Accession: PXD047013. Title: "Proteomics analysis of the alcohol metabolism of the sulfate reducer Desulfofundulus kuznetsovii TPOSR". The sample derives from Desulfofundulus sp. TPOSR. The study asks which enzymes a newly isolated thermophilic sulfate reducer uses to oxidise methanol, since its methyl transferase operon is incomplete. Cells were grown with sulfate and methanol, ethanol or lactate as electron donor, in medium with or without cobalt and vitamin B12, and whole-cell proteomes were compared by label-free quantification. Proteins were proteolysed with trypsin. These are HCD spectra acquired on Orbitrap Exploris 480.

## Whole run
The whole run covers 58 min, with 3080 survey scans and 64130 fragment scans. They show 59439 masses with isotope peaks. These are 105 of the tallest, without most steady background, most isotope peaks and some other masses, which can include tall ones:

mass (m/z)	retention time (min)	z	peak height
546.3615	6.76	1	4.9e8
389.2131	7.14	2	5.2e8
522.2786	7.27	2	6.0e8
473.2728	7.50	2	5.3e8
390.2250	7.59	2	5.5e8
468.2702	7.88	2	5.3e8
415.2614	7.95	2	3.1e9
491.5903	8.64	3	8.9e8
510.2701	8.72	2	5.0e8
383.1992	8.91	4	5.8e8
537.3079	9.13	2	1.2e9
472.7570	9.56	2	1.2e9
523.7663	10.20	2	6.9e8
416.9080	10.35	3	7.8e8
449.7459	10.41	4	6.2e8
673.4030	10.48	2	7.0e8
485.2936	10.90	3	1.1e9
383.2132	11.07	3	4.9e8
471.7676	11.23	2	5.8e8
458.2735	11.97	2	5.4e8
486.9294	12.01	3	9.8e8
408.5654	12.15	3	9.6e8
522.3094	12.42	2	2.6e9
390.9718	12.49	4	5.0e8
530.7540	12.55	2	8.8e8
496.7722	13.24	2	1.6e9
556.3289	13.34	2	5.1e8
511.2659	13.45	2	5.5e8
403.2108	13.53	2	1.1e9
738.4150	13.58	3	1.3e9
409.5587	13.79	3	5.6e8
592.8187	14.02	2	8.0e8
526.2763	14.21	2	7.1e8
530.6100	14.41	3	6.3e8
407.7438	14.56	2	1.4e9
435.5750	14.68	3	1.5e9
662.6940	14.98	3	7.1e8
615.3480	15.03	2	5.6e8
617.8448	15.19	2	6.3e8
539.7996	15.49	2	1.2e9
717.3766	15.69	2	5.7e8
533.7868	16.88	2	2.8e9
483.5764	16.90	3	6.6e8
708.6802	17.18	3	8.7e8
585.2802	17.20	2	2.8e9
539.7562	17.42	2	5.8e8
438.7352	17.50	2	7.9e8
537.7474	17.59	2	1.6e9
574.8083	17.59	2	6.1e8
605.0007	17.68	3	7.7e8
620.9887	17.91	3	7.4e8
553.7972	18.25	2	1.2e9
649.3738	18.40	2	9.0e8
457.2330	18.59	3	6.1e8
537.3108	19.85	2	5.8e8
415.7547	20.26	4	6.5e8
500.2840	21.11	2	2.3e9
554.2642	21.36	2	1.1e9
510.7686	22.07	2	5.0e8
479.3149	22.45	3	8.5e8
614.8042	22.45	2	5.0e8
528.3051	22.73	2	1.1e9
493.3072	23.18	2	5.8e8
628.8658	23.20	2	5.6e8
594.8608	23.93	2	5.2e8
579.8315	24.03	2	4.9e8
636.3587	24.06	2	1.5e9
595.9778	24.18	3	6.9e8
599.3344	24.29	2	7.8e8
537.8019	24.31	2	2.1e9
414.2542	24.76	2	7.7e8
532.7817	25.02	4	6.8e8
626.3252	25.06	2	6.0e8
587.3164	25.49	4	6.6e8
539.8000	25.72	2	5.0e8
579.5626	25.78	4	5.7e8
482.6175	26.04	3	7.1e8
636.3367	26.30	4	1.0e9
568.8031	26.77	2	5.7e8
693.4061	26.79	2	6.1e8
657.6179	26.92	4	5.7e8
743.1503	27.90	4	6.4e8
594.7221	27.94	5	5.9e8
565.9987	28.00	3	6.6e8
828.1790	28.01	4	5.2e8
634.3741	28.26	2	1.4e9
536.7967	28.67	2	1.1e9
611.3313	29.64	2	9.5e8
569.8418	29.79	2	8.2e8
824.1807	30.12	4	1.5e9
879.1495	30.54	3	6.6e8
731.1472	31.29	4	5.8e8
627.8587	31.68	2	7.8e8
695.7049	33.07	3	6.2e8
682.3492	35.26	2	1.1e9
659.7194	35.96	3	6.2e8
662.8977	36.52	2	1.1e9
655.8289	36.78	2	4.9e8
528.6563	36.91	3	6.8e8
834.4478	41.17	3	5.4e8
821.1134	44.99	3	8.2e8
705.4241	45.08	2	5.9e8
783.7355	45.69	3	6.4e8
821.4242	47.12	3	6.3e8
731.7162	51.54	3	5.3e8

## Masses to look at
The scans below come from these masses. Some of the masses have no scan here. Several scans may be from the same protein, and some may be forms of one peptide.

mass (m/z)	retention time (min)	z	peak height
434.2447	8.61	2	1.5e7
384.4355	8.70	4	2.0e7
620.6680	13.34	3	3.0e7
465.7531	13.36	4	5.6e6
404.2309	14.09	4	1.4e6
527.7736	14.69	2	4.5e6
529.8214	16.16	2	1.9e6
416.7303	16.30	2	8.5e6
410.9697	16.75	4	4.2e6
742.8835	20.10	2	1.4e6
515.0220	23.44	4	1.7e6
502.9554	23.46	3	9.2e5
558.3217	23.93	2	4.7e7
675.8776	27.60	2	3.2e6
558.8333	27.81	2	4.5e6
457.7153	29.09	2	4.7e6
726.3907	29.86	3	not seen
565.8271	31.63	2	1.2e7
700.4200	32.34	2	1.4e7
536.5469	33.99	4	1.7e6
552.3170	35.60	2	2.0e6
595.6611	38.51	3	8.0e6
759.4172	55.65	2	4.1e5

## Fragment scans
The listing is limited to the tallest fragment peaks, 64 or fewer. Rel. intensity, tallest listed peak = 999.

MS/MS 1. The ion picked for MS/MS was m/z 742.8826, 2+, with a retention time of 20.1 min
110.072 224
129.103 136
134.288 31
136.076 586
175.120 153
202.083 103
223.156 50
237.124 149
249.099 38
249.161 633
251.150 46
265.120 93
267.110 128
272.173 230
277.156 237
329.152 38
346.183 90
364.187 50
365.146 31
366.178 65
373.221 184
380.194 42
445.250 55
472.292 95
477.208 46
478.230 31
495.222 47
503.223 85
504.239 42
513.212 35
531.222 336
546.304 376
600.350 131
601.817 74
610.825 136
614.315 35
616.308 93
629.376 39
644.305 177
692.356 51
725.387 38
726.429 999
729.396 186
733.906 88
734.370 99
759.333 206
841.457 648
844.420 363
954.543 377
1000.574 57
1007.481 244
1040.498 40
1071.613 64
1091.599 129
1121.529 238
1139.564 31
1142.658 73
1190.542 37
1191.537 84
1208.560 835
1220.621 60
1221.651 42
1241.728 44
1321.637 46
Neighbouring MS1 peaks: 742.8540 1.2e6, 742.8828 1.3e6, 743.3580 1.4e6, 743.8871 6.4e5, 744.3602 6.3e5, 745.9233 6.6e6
Annotation: 110.072 H immonium, 136.076 Y immonium, 175.120 y(1), 223.156 int(HI-CO), 237.124 a(2), 249.099 int(EH-H2O), 251.150 int(HI), 265.120 b(2), 267.110 int(EH), 346.183 y(3), 366.178 int(HID), 380.194 int(EHI), 445.250 y(4), 495.222 int(EHID), 503.223 a(4), 513.212 b(4)-H2O, 531.222 b(4), 546.304 y(10)²⁺, 601.817 y(11)-H2O²⁺, 610.825 y(11)²⁺, 616.308 a(5), 629.376 y(6), 644.305 b(5), 692.356 y(12)²⁺, 726.429 y(7), 734.370 parent-NH3²⁺, 759.333 b(6), 841.457 y(8), 954.543 y(9), 1040.498 b(9), 1091.599 y(10)
Call: TYEHIDPALVGNR
Estimated confidence: 0.99
Source protein: Citramalate synthase (SAMN02745219_01096, A0A1M6E4K7, Desulfofundulus thermosubterraneus)

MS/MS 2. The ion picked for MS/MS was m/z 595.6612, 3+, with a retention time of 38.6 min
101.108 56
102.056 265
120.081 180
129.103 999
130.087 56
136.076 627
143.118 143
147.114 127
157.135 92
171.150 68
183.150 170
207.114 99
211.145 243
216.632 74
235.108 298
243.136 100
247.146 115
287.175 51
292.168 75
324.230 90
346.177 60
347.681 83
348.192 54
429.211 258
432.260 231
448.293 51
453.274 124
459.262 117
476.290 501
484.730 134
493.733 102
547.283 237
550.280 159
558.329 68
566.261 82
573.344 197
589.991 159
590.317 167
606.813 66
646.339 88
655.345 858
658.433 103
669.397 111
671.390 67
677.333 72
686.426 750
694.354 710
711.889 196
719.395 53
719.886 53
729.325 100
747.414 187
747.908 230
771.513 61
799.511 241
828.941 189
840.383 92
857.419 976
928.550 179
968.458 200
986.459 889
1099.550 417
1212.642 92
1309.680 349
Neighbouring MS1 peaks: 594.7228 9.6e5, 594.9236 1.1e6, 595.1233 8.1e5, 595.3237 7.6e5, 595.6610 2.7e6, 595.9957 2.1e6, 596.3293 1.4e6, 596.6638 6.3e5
Annotation: 101.108 a(1), 102.056 E immonium, 120.081 F immonium, 129.103 y(1)-H2O, 130.087 y(1)-NH3, 136.076 Y immonium, 147.114 y(1), 183.150 int(LP-CO), 207.114 int(YA-CO), 211.145 int(LP), 216.632 y(3)²⁺, 235.108 int(YA), 243.136 int(LE), 287.175 b(5)²⁺, 292.168 b(2), 324.230 int(LPL), 346.177 b(3)-NH3, 347.681 y(5)²⁺, 348.192 int(YAL), 429.211 y(6)²⁺, 432.260 y(3), 448.293 a(4), 453.274 int(PLLE), 459.262 b(4)-NH3, 476.290 b(4), 484.730 y(7)-H2O²⁺, 493.733 y(7)²⁺, 547.283 y(4), 550.280 y(8)²⁺, 573.344 b(5), 589.991 parent-NH3³⁺, 606.813 y(9)²⁺, 646.339 y(10)-H2O²⁺, 655.345 y(10)²⁺, 658.433 a(6), 669.397 b(6)-NH3, 677.333 y(5)-NH3, 686.426 b(6), 694.354 y(5), 711.889 y(11)²⁺, 747.414 y(12)²⁺, 771.513 a(7), 799.511 b(7), 828.941 y(13)²⁺, 840.383 y(6)-NH3, 857.419 y(6), 928.550 b(8), 968.458 y(7)-H2O, 986.459 y(7), 1099.550 y(8), 1212.642 y(9), 1309.680 y(10)
Call: KYALPLLEYFDREK
Estimated confidence: 0.99
Source protein: Selenocysteine-specific elongation factor (SAMN02745219_02517, A0A1M6J5V9, Desulfofundulus thermosubterraneus)

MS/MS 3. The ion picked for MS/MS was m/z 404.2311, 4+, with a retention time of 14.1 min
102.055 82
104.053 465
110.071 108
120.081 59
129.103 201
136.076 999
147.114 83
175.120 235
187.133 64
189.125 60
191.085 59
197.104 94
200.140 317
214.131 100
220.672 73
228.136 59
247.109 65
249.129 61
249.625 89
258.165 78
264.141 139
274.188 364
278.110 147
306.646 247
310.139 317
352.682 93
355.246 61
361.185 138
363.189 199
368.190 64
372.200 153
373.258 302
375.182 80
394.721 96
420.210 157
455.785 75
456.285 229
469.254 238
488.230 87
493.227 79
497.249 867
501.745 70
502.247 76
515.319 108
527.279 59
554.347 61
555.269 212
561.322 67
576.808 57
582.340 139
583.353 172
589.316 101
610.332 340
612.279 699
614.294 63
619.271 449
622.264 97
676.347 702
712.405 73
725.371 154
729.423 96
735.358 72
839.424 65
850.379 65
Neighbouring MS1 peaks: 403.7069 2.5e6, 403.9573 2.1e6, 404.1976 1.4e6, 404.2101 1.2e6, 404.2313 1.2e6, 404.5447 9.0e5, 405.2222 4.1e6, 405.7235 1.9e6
Annotation: 102.055 E immonium, 175.120 y(1), 187.133 y(3)²⁺, 274.188 y(2), 355.246 b(3), 373.258 y(3), 576.808 b(11)-H2O²⁺, 583.353 b(5), 712.405 b(6)
Call: VRVLDEKDGTGAVVR
Estimated confidence: 0.90
Source protein: Citramalate synthase (SAMN02745219_01096, A0A1M6E4K7, Desulfofundulus thermosubterraneus)

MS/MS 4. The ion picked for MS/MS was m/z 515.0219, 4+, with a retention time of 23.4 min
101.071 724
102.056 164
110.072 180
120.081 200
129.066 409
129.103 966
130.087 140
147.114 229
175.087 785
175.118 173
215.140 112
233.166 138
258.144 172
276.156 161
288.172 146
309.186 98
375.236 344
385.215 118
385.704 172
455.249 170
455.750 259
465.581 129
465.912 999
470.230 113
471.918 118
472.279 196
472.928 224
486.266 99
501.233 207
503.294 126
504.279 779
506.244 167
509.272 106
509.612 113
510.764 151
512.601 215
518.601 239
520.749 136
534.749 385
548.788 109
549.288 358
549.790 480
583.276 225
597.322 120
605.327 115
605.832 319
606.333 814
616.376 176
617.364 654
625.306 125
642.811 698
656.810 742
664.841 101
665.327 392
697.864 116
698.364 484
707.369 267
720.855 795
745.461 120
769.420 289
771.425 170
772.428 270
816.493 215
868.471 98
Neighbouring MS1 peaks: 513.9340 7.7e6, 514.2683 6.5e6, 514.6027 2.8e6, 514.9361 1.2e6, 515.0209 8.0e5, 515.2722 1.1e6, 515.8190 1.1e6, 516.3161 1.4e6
Annotation: 102.056 E immonium, 120.081 F immonium, 175.118 y(1), 309.186 y(5)²⁺, 375.236 y(3), 470.230 b(7)²⁺, 486.266 y(4)-H2O, 504.279 y(4), 506.244 b(4), 510.764 parent-NH3⁴⁺, 518.601 b(12)³⁺, 534.749 b(8)²⁺, 583.276 b(9)²⁺, 617.364 y(5), 656.810 b(10)²⁺, 720.855 b(11)²⁺, 745.461 y(6)
Call: RAYDNYREPFKLESLR
Estimated confidence: 0.99
Source protein: Citramalate synthase (SAMN02745219_01096, A0A1M6E4K7, Desulfofundulus thermosubterraneus)

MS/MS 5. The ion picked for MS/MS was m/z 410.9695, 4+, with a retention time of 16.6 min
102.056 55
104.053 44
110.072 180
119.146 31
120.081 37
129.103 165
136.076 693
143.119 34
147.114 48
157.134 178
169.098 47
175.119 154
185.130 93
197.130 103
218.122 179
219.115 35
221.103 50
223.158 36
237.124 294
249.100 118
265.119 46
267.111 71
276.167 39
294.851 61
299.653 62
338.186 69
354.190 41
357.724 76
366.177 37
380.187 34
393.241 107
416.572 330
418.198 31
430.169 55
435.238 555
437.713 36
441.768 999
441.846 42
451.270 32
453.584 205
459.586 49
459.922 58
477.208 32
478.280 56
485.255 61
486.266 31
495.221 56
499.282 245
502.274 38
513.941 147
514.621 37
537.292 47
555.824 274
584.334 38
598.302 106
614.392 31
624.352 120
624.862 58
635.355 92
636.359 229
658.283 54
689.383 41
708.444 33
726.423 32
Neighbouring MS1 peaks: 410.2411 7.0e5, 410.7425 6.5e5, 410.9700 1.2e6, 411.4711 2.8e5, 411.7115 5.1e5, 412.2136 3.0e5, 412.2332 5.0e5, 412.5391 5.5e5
Against scan 1, the neutral mass is about 156.10 Da heavier. The peaks in common include that scan's b(2) and y(1). Moved by the same mass, divided by the ion's charge: scan 1's y(10)²⁺ to 624.352 (y(11)²⁺ here).
Annotation: 102.056 E immonium, 110.072 H immonium, 136.076 Y immonium, 157.134 int(AL-CO), 169.098 int(PA), 175.119 y(1), 185.130 int(AL), 237.124 a(2), 249.100 int(EH-H2O), 265.119 b(2), 267.111 int(EH), 294.851 y(8)³⁺, 357.724 y(6)²⁺, 366.177 int(HID), 393.241 y(7)²⁺, 416.572 y(11)³⁺, 441.768 y(8)²⁺, 459.586 y(12)³⁺, 459.922 y(12)³⁺+i, 485.255 y(4)-NH3, 495.221 int(EHID), 499.282 y(9)²⁺, 513.941 y(13)³⁺, 555.824 y(10)²⁺, 584.334 y(5)-NH3, 624.352 y(11)²⁺
Call: TYEHIDPALVGNRR
Estimated confidence: 0.99
Source protein: Citramalate synthase (SAMN02745219_01096, A0A1M6E4K7, Desulfofundulus thermosubterraneus)

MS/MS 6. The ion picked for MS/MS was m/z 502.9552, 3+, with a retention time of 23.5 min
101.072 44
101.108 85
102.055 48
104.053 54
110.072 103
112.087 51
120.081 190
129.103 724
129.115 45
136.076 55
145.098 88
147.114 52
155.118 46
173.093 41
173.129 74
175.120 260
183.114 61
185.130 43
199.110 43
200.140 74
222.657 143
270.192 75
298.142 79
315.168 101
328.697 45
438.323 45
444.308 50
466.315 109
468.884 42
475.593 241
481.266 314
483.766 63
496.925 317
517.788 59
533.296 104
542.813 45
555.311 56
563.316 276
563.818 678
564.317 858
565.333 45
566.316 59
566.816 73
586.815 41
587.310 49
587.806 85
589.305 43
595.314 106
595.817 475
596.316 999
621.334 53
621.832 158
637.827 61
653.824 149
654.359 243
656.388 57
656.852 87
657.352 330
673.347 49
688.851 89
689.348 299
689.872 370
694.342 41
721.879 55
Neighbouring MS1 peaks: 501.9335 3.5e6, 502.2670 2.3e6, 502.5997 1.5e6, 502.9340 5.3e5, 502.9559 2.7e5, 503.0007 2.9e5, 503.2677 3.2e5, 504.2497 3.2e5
Annotation: 101.108 a(1), 102.055 E immonium, 112.087 R-NH3 immonium, 120.081 F immonium, 129.115 R immonium, 136.076 Y immonium, 175.120 y(1), 183.114 b(2)-NH3, 200.140 b(2), 222.657 y(3)²⁺, 328.697 y(5)²⁺, 444.308 y(3), 483.766 y(7)²⁺, 533.296 y(8)²⁺, 589.305 y(9)-NH3²⁺, 654.359 y(10)²⁺, 656.388 y(5), 689.872 y(11)²⁺
Call: KALEVFYPDIRR
Estimated confidence: 0.99
Source protein: Citramalate synthase (SAMN02745219_01096, A0A1M6E4K7, Desulfofundulus thermosubterraneus)

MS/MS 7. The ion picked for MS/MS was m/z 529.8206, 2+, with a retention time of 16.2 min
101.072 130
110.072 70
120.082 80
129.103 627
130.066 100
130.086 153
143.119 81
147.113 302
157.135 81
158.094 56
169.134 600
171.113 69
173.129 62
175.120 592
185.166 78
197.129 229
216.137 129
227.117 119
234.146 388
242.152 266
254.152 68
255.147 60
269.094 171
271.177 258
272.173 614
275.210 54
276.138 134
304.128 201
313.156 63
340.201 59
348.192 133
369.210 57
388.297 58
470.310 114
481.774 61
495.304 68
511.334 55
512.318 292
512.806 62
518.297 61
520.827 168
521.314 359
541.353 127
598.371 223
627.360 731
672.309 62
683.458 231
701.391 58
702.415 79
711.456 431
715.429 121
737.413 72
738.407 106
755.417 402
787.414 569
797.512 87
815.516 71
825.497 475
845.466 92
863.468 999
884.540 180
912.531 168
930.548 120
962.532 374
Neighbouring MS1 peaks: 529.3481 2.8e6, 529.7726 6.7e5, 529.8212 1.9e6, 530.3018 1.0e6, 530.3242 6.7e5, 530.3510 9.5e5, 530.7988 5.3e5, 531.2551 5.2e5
Annotation: 129.103 y(1)-H2O, 130.086 y(1)-NH3, 147.113 y(1), 216.137 y(2)-H2O, 227.117 b(2)-NH3, 234.146 y(2), 242.152 int(LAG), 271.177 b(5)²⁺, 340.201 b(3)-NH3, 348.192 y(3), 470.310 b(4), 518.297 y(5), 521.314 parent-NH3²⁺, 541.353 b(5), 598.371 b(6), 683.458 a(7), 702.415 y(7), 711.456 b(7), 825.497 b(8), 884.540 a(9), 912.531 b(9)
Call: SRLLAGLNSK
Estimated confidence: 0.99
Source protein: Selenocysteine-specific elongation factor (SAMN02745219_02517, A0A1M6J5V9, Desulfofundulus thermosubterraneus)

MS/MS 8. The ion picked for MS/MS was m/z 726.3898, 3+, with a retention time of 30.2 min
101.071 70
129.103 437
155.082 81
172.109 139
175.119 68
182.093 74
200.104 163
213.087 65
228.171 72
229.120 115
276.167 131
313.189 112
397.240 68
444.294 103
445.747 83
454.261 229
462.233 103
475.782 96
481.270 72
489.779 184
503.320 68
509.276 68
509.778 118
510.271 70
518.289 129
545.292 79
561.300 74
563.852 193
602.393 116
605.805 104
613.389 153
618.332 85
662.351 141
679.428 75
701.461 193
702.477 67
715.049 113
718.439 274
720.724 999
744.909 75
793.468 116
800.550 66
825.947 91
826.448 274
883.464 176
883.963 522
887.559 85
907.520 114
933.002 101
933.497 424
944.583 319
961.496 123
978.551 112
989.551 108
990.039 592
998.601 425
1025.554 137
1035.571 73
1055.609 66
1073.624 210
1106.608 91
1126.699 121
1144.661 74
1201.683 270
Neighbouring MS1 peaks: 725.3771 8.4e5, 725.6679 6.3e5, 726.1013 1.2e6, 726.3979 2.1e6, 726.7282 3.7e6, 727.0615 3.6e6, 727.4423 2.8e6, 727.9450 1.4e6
Annotation: 101.071 a(1), 172.109 a(2), 175.119 y(1), 182.093 b(2)-H2O, 200.104 b(2), 276.167 y(2), 313.189 b(3), 462.233 y(4), 509.276 b(5)-H2O, 545.292 y(10)²⁺, 561.300 y(5), 662.351 y(6), 720.724 parent-NH3³⁺, 825.947 y(14)²⁺, 883.464 y(15)²⁺, 933.002 y(16)²⁺, 961.496 y(9), 989.551 y(17)²⁺
Call: QALVDYLREKGEITVGETR
Estimated confidence: 0.99
Source protein: Selenocysteine-specific elongation factor (SAMN02745219_02517, A0A1M6J5V9, Desulfofundulus thermosubterraneus)

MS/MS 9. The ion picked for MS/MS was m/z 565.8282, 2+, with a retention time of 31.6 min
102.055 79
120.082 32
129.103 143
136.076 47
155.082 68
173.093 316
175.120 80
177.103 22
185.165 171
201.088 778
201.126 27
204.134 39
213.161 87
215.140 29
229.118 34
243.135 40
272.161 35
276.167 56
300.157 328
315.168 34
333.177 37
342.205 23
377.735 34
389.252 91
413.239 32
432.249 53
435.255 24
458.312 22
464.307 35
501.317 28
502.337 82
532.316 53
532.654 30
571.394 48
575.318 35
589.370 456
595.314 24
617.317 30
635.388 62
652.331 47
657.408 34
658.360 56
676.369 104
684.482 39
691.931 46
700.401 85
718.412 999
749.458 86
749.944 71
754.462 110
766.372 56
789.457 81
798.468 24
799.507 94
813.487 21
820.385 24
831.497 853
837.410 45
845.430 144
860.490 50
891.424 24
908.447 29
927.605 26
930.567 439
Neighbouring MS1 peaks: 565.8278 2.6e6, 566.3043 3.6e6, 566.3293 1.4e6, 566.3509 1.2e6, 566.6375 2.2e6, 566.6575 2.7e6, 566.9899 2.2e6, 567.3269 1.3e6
Annotation: 102.055 E immonium, 173.093 a(2), 175.120 y(1), 185.165 int(VI-CO), 201.088 b(2), 201.126 int(SL), 213.161 int(VI), 215.140 int(LT), 229.118 int(EV), 243.135 int(IE), 272.161 a(3), 276.167 y(2), 300.157 b(3), 342.205 int(EVI), 389.252 y(3), 413.239 b(4), 502.337 y(4), 589.370 y(5), 700.401 y(6)-H2O, 718.412 y(6), 813.487 y(7)-H2O, 831.497 y(7), 930.567 y(8)
Call: AEVIESLLTR
Estimated confidence: 0.99
Source protein: Selenocysteine-specific elongation factor (SAMN02745219_02517, A0A1M6J5V9, Desulfofundulus thermosubterraneus)
Further peaks fit a co-eluting peptide: KGFLETLAANGYVEGK, 3+, precursor 566.31. Ions: 204.134 y(2), 333.177 y(3), 432.249 y(4), 575.318 b(5), 595.314 y(5), 652.331 y(6), 676.369 b(6), 766.372 y(7), 789.457 b(7), 837.410 y(8), 860.490 b(8), 908.447 y(9)

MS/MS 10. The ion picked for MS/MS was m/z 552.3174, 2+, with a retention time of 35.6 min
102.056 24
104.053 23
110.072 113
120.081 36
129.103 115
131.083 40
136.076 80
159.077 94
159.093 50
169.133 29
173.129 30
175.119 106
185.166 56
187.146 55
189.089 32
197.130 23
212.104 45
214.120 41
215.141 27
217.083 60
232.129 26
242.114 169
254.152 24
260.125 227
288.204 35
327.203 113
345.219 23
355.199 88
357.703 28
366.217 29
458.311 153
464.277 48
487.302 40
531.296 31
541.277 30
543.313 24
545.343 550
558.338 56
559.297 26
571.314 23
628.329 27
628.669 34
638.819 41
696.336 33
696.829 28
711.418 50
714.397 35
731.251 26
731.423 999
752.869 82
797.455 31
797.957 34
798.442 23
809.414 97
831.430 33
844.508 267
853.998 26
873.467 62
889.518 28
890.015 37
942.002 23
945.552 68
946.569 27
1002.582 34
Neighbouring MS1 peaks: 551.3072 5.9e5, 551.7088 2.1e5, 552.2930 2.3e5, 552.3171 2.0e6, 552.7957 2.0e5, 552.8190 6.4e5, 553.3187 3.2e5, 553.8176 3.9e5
Annotation: 131.083 a(2), 159.077 b(2), 159.093 W immonium, 175.119 y(1), 187.146 int(TL-CO), 197.130 int(TL-H2O), 215.141 int(TL), 232.129 a(3), 242.114 b(3)-H2O, 260.125 b(3), 288.204 y(2), 355.199 b(4)-H2O, 357.703 y(6)-NH3²⁺, 366.217 y(6)²⁺, 458.311 y(4), 464.277 y(8)-H2O²⁺, 531.296 a(5), 541.277 b(5)-H2O, 543.313 parent-H2O²⁺, 545.343 y(5), 559.297 b(5), 714.397 y(6)-NH3, 731.423 y(6), 844.508 y(7), 945.552 y(8), 1002.582 y(9)
Call: TGTLWSGILR
Estimated confidence: 0.99
Source protein: Selenocysteine-specific elongation factor (SAMN02745219_02517, A0A1M6J5V9, Desulfofundulus thermosubterraneus)

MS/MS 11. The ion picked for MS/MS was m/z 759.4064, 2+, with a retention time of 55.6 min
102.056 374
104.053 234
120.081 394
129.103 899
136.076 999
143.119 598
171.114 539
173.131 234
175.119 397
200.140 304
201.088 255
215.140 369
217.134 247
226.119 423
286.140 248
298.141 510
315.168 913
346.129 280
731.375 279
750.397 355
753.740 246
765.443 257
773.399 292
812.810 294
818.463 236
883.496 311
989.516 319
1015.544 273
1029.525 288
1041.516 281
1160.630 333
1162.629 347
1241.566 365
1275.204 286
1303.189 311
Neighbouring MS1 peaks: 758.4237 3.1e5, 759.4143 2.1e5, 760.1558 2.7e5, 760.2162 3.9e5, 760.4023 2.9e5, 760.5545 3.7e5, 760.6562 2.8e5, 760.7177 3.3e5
Annotation: nothing assigned
Call: no confident match

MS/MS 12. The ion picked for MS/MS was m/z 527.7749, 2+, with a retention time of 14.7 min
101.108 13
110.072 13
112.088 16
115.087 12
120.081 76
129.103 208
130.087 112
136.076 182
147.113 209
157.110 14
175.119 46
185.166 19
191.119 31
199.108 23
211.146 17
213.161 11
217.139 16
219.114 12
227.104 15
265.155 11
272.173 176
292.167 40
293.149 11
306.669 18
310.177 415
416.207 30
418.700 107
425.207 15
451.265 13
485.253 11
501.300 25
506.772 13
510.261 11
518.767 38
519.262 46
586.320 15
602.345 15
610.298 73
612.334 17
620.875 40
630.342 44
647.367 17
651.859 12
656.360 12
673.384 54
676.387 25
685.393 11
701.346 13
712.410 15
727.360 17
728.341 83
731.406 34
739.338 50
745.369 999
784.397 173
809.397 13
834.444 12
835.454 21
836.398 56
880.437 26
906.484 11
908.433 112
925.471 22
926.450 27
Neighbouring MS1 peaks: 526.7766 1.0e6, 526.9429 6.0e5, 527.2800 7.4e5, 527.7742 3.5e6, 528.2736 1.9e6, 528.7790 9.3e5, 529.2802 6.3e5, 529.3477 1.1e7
Annotation: 101.108 K immonium, 112.088 R-NH3 immonium, 129.103 y(1)-H2O, 130.087 y(1)-NH3, 136.076 Y immonium, 147.113 y(1), 292.167 y(2)-H2O, 293.149 y(2)-NH3, 306.669 b(5)-H2O²⁺, 310.177 y(2), 416.207 b(3), 425.207 y(3), 518.767 parent-H2O²⁺, 519.262 parent-NH3²⁺, 602.345 a(5), 612.334 b(5)-H2O, 630.342 b(5), 727.360 b(6)-H2O, 728.341 b(6)-NH3, 745.369 b(6), 880.437 a(7), 908.433 b(7)
Call: RMQLTDYK
Estimated confidence: 0.99
Source protein: Citramalate synthase (SAMN02745219_01096, A0A1M6E4K7, Desulfofundulus thermosubterraneus)

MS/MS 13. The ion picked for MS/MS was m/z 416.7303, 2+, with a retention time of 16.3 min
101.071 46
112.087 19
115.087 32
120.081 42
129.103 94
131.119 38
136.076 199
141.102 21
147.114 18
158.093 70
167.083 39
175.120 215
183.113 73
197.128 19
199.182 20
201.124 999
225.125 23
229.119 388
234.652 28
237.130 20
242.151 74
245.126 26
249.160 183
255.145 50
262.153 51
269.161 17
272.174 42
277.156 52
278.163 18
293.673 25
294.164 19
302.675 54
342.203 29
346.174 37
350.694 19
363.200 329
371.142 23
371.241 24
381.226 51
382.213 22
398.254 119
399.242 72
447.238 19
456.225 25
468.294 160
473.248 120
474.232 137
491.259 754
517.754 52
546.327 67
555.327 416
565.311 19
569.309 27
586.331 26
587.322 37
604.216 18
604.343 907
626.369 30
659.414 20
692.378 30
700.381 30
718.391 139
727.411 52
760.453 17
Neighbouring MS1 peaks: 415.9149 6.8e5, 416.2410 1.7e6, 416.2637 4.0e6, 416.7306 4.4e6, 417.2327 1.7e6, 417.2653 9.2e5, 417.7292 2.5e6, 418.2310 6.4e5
Annotation: 101.071 Q immonium, 112.087 R-NH3 immonium, 158.093 y(1)-NH3, 175.120 y(1), 201.124 a(2), 229.119 b(2), 237.130 y(4)-H2O²⁺, 242.151 int(LQ), 245.126 y(2)-NH3, 262.153 y(2), 293.673 y(5)-H2O²⁺, 294.164 y(5)-NH3²⁺, 302.675 y(5)²⁺, 342.203 b(3), 346.174 y(3)-NH3, 363.200 y(3), 473.248 y(4)-H2O, 474.232 y(4)-NH3, 491.259 y(4), 586.331 y(5)-H2O, 587.322 y(5)-NH3, 604.343 y(5)
Call: DLLQTSR
Estimated confidence: 0.98
Source protein: Selenocysteine-specific elongation factor (SAMN02745219_02517, A0A1M6J5V9, Desulfofundulus thermosubterraneus)

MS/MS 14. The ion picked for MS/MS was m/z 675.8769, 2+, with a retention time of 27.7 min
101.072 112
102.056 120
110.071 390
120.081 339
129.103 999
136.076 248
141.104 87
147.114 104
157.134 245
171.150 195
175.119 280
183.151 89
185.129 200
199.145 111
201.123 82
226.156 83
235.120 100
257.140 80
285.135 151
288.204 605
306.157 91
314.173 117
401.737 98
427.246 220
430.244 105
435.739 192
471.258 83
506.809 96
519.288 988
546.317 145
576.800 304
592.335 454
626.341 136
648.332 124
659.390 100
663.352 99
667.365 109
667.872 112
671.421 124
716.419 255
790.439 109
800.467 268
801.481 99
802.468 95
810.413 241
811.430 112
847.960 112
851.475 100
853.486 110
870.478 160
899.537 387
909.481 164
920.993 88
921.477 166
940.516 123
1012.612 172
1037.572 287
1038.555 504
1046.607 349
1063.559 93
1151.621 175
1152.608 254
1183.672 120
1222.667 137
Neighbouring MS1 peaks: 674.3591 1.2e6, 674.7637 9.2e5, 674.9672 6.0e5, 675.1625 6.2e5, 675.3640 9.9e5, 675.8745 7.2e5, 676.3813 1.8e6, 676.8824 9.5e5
Annotation: 102.056 E immonium, 120.081 F immonium, 136.076 Y immonium, 175.119 y(1), 288.204 y(2), 663.352 y(5), 667.365 parent-NH3²⁺, 667.872 parent-NH3²⁺+i, 810.413 y(6), 851.475 b(7), 909.481 y(7), 1038.555 y(8), 1063.559 b(9), 1151.621 y(9), 1222.667 y(10)
Call: KALEVFYPDIR
Estimated confidence: 0.99
Source protein: Citramalate synthase (SAMN02745219_01096, A0A1M6E4K7, Desulfofundulus thermosubterraneus)

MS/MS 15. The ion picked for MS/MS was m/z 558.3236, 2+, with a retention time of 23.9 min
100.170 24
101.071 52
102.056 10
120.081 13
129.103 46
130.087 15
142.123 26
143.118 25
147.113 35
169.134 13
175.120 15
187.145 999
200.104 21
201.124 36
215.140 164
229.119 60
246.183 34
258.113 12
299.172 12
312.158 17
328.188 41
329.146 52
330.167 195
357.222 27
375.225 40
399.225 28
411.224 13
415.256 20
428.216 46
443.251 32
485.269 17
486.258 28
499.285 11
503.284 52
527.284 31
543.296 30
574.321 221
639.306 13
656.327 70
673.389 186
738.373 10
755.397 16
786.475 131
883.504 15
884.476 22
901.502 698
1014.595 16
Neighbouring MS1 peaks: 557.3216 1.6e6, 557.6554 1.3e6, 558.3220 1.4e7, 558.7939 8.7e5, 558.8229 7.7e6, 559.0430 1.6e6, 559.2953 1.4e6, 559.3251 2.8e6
Annotation: 101.071 Q immonium, 102.056 E immonium, 129.103 y(1)-H2O, 130.087 y(1)-NH3, 147.113 y(1), 187.145 a(2), 200.104 int(AQ), 201.124 int(ID-CO), 215.140 b(2), 229.119 int(ID), 246.183 y(2), 299.172 int(VAQ), 312.158 b(3)-H2O, 328.188 int(DLV), 329.146 int(AQE), 330.167 b(3), 375.225 y(3), 399.225 int(DLVA), 415.256 a(4), 428.216 int(VAQE), 443.251 b(4), 485.269 y(4)-H2O, 486.258 y(4)-NH3, 499.285 y(9)-NH3²⁺, 503.284 y(4), 574.321 y(5), 673.389 y(6), 786.475 y(7), 884.476 y(8)-NH3, 901.502 y(8), 1014.595 y(9)
Call: TIDLVAQEVK
Estimated confidence: 0.99
Source protein: Selenocysteine-specific elongation factor (SAMN02745219_02517, A0A1M6J5V9, Desulfofundulus thermosubterraneus)

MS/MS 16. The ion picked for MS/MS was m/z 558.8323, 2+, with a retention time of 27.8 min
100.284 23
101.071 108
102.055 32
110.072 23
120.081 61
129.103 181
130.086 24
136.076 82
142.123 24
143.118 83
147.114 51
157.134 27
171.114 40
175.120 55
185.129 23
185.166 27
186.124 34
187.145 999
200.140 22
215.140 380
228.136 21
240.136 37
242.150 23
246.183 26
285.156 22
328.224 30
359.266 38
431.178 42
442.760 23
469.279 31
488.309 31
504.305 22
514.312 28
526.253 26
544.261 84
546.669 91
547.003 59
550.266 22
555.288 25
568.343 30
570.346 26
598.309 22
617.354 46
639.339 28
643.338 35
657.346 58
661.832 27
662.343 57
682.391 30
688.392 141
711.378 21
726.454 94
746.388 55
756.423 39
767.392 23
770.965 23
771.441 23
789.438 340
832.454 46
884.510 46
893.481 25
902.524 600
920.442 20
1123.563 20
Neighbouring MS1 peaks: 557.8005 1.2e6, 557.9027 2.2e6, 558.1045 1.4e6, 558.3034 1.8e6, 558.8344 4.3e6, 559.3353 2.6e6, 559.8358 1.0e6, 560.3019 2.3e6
Annotation: 102.055 E immonium, 129.103 y(1)-H2O, 130.086 y(1)-NH3, 147.114 y(1), 187.145 a(2), 215.140 b(2), 246.183 y(2), 328.224 b(3), 359.266 y(3), 431.178 int(TAEE), 442.760 y(8)-H2O²⁺, 488.309 y(4), 617.354 y(5), 688.392 y(6), 789.438 y(7), 884.510 y(8)-H2O, 902.524 y(8)
Call: TILTAEELVK
Estimated confidence: 0.99
Source protein: Selenocysteine-specific elongation factor (SAMN02745219_02517, A0A1M6J5V9, Desulfofundulus thermosubterraneus)

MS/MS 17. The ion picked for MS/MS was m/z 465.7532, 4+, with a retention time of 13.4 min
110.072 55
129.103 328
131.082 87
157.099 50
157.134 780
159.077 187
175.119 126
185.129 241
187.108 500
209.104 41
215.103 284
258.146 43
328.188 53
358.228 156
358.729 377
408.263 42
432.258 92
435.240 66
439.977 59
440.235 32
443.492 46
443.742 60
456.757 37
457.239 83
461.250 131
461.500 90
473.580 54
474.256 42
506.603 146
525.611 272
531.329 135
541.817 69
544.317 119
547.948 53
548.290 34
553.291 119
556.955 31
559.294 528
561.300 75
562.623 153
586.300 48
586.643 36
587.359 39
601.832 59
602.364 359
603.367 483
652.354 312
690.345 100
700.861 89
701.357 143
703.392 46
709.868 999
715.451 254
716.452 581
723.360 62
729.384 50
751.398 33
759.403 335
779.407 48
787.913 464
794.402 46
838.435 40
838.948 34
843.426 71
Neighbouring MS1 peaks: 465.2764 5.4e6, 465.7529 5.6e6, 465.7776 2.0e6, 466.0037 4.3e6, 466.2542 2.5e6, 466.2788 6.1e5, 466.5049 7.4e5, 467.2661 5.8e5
Annotation: 129.103 int(GV-CO), 131.082 int(TG-CO), 157.099 int(GV), 157.134 a(2), 159.077 int(TG), 175.119 y(1), 185.129 b(2), 187.108 int(VD-CO), 215.103 int(VD), 258.146 int(KE), 432.258 y(3), 435.240 y(10)³⁺, 461.250 parent-H2O⁴⁺, 461.500 parent-NH3⁴⁺, 473.580 y(11)³⁺, 506.603 y(12)³⁺, 525.611 y(13)³⁺, 544.317 y(8)²⁺, 559.294 y(14)³⁺, 561.300 y(4), 601.832 y(9)²⁺, 652.354 y(10)²⁺, 690.345 y(5), 700.861 y(11)-H2O²⁺, 701.357 y(11)-NH3²⁺, 709.868 y(11)²⁺, 759.403 y(12)²⁺, 779.407 y(13)-NH3²⁺, 787.913 y(13)²⁺, 838.435 y(14)²⁺
Call: ALTGVDTDRLKEEKER
Estimated confidence: 0.99
Source protein: Selenocysteine-specific elongation factor (SAMN02745219_02517, A0A1M6J5V9, Desulfofundulus thermosubterraneus)

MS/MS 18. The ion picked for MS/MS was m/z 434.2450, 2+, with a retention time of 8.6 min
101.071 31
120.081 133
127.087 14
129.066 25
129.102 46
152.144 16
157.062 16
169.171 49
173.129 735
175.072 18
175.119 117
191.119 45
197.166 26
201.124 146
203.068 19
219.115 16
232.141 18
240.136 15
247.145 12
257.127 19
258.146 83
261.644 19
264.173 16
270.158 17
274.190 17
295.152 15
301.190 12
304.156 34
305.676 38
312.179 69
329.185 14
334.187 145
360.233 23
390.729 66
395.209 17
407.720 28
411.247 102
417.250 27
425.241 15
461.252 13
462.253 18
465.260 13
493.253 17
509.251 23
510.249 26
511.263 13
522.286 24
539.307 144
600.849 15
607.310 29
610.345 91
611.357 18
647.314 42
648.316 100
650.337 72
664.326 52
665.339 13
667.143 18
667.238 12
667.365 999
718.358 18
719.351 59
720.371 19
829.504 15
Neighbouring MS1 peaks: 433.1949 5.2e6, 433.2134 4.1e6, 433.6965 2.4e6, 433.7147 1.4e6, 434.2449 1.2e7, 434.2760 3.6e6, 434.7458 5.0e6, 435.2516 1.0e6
Annotation: 101.071 Q immonium, 129.066 int(GA), 173.129 a(2), 175.119 y(1), 201.124 b(2), 261.644 y(5)-NH3²⁺, 270.158 y(5)²⁺, 301.190 a(3), 329.185 b(3), 334.187 y(6)²⁺, 390.729 y(7)²⁺, 425.241 parent-H2O²⁺, 539.307 y(5), 650.337 y(6)-NH3, 667.365 y(6)
Call: SLQVHGAR
Estimated confidence: 0.80
Source protein: a variant or close relative of Selenocysteine-specific elongation factor (SAMN02745219_02517, A0A1M6J5V9, Desulfofundulus thermosubterraneus), if the peptide is right

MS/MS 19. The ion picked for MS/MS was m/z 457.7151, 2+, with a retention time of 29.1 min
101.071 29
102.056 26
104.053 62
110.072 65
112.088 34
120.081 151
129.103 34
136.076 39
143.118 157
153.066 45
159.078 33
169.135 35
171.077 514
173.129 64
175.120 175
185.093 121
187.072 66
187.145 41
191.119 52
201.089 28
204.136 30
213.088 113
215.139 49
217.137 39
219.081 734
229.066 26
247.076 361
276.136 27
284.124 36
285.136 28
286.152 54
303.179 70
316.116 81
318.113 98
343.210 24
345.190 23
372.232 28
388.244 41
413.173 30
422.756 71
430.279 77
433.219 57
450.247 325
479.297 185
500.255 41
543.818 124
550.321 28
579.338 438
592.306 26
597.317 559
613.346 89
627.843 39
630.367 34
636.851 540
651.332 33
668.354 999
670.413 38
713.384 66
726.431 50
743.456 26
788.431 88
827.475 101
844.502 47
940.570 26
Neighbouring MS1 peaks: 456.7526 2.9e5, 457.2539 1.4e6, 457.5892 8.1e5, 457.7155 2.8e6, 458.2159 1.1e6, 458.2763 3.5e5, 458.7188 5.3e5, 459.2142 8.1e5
Annotation: 101.071 Q immonium, 104.053 M immonium, 112.088 R-NH3 immonium, 120.081 F immonium, 175.120 y(1), 219.081 a(2), 229.066 b(2)-H2O, 247.076 b(2), 276.136 int(FQ), 286.152 y(2)-NH3, 303.179 y(2), 318.113 b(3), 433.219 y(3)-NH3, 450.247 y(3), 597.317 y(4), 651.332 y(5)-NH3, 668.354 y(5)
Call: DMAFFQR
Estimated confidence: 0.99
Source protein: Citramalate synthase (SAMN02745219_01096, A0A1M6E4K7, Desulfofundulus thermosubterraneus)

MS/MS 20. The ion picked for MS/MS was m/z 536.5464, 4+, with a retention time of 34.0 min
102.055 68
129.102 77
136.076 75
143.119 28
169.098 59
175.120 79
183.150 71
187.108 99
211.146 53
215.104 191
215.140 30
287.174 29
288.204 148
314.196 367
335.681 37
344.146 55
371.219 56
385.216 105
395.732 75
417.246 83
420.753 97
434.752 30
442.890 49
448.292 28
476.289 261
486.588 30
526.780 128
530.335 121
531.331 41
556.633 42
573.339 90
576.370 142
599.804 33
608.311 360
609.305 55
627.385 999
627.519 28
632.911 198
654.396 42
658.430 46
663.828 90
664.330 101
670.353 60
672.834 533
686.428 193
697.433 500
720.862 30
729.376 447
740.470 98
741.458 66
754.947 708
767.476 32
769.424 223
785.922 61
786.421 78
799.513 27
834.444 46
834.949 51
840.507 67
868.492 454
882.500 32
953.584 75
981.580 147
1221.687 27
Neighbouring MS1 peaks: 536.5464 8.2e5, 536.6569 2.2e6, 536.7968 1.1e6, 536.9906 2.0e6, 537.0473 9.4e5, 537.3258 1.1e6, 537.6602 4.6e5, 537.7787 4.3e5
Against scan 2, this peptide measures about 358.19 Da heavier. Shared peaks include that scan's b(4), b(5), b(5)²⁺, b(6) and b(7). Moved by the same mass, divided by the ion's charge: scan 2's y(3)²⁺ to 395.732 (y(6)²⁺ here), y(5)²⁺ to 526.780 (y(8)²⁺ here), y(6)²⁺ to 608.311 (y(9)²⁺ here), y(7)²⁺ to 672.834 (y(10)²⁺ here), y(8)²⁺ to 729.376 (y(11)²⁺ here).
Annotation: 102.055 E immonium, 136.076 Y immonium, 175.120 y(1), 287.174 b(5)²⁺, 395.732 y(6)²⁺, 448.292 a(4), 476.289 b(4), 486.588 y(11)³⁺, 526.780 y(8)²⁺, 556.633 y(13)³⁺, 573.339 b(5), 599.804 y(9)-NH3²⁺, 608.311 y(9)²⁺, 658.430 a(6), 663.828 y(10)-H2O²⁺, 664.330 y(10)-H2O²⁺+i, 672.834 y(10)²⁺, 686.428 b(6), 720.862 y(11)-NH3²⁺, 729.376 y(11)²⁺, 785.922 y(12)²⁺, 786.421 y(12)²⁺+i, 799.513 b(7), 834.444 y(13)²⁺, 834.949 y(13)²⁺+i
Call: KYALPLLEYFDREKTTR
Estimated confidence: 0.99
Source protein: Selenocysteine-specific elongation factor (SAMN02745219_02517, A0A1M6J5V9, Desulfofundulus thermosubterraneus)
Further peaks fit a co-eluting peptide: VDELGRVVIPIELR, 3+, precursor 536.66. Ions: 215.104 b(2), 288.204 y(2), 344.146 b(3), 417.246 y(3), 530.335 y(4), 627.385 y(5), 670.353 b(6), 740.470 y(6), 769.424 b(7), 868.492 b(8), 981.580 b(9)

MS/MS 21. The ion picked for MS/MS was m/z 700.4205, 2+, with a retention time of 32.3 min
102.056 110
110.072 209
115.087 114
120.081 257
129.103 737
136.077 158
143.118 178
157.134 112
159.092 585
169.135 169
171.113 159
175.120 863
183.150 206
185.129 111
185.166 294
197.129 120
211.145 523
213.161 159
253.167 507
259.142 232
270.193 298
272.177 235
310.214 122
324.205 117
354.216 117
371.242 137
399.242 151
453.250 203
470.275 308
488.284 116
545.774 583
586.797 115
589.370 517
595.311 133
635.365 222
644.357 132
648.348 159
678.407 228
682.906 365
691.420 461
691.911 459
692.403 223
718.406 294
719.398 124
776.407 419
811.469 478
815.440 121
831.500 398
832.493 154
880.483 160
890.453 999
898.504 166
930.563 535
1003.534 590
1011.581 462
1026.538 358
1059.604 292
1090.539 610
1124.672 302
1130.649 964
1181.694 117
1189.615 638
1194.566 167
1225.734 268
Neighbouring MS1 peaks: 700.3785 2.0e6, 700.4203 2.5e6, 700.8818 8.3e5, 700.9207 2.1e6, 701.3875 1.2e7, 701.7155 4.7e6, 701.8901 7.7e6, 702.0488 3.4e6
Relative to scan 9, this peptide measures about 269.18 Da heavier. The peaks in common include that scan's y(1), y(5), y(6), y(7) and y(8). Shifted by that mass: that scan's b(2) to 470.275 (b(4) here).
Annotation: 102.056 E immonium, 175.120 y(1), 185.166 int(VI-CO), 213.161 int(VI), 253.167 b(2)-NH3, 259.142 y(2)-NH3, 270.193 b(2), 324.205 b(3)-NH3, 371.242 y(3)-H2O, 453.250 b(4)-NH3, 470.275 b(4), 589.370 y(5), 635.365 y(11)-NH3²⁺, 691.420 parent-H2O²⁺, 691.911 parent-NH3²⁺, 718.406 y(6), 811.469 b(7), 831.500 y(7), 880.483 b(8)-H2O, 898.504 b(8), 930.563 y(8), 1011.581 b(9), 1059.604 y(9), 1124.672 b(10), 1130.649 y(10), 1225.734 b(11)
Call: LRAEVIESLLTR
Estimated confidence: 0.99
Source protein: Selenocysteine-specific elongation factor (SAMN02745219_02517, A0A1M6J5V9, Desulfofundulus thermosubterraneus)

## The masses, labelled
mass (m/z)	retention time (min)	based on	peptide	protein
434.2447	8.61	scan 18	SLQVHGAR (uncertain)	a variant or close relative of Selenocysteine-specific elongation factor (A0A1M6J5V9), if the peptide is right
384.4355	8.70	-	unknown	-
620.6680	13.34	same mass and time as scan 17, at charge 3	ALTGVDTDRLKEEKER	Selenocysteine-specific elongation factor (A0A1M6J5V9)
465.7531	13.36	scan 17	ALTGVDTDRLKEEKER	Selenocysteine-specific elongation factor (A0A1M6J5V9)
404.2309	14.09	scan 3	VRVLDEKDGTGAVVR	Citramalate synthase (A0A1M6E4K7)
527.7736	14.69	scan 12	RMQLTDYK	Citramalate synthase (A0A1M6E4K7)
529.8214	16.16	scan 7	SRLLAGLNSK	Selenocysteine-specific elongation factor (A0A1M6J5V9)
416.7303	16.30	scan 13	DLLQTSR	Selenocysteine-specific elongation factor (A0A1M6J5V9)
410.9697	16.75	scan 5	TYEHIDPALVGNRR	Citramalate synthase (A0A1M6E4K7)
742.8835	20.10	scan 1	TYEHIDPALVGNR	Citramalate synthase (A0A1M6E4K7)
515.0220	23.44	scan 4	RAYDNYREPFKLESLR	Citramalate synthase (A0A1M6E4K7)
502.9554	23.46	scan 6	KALEVFYPDIRR	Citramalate synthase (A0A1M6E4K7)
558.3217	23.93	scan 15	TIDLVAQEVK	Selenocysteine-specific elongation factor (A0A1M6J5V9)
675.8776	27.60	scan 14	KALEVFYPDIR	Citramalate synthase (A0A1M6E4K7)
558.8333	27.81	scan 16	TILTAEELVK	Selenocysteine-specific elongation factor (A0A1M6J5V9)
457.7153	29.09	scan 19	DMAFFQR	Citramalate synthase (A0A1M6E4K7)
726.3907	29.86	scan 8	QALVDYLREKGEITVGETR	Selenocysteine-specific elongation factor (A0A1M6J5V9)
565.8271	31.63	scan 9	AEVIESLLTR	Selenocysteine-specific elongation factor (A0A1M6J5V9)
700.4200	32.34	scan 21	LRAEVIESLLTR	Selenocysteine-specific elongation factor (A0A1M6J5V9)
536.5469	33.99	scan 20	KYALPLLEYFDREKTTR	Selenocysteine-specific elongation factor (A0A1M6J5V9)
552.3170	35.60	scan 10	TGTLWSGILR	Selenocysteine-specific elongation factor (A0A1M6J5V9)
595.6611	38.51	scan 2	KYALPLLEYFDREK	Selenocysteine-specific elongation factor (A0A1M6J5V9)
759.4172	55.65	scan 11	unknown	-

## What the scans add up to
- Scans 1, 3, 4, 5, 6, 12, 14 and 19: 8 peptides of Citramalate synthase (SAMN02745219_01096, A0A1M6E4K7, Desulfofundulus thermosubterraneus). These scans cover residues 53-59, 312-325, 386-401 and 446-479 of its 522 residues.
- Scans 2, 7, 8, 9, 10, 13, 15, 16, 17, 20 and 21: 11 peptides of Selenocysteine-specific elongation factor (SAMN02745219_02517, A0A1M6J5V9, Desulfofundulus thermosubterraneus). These scans cover residues 22-37, 163-172, 198-207, 363-374, 392-401, 471-480 and 582-624 of its 642 residues. Scan 18 may belong here too.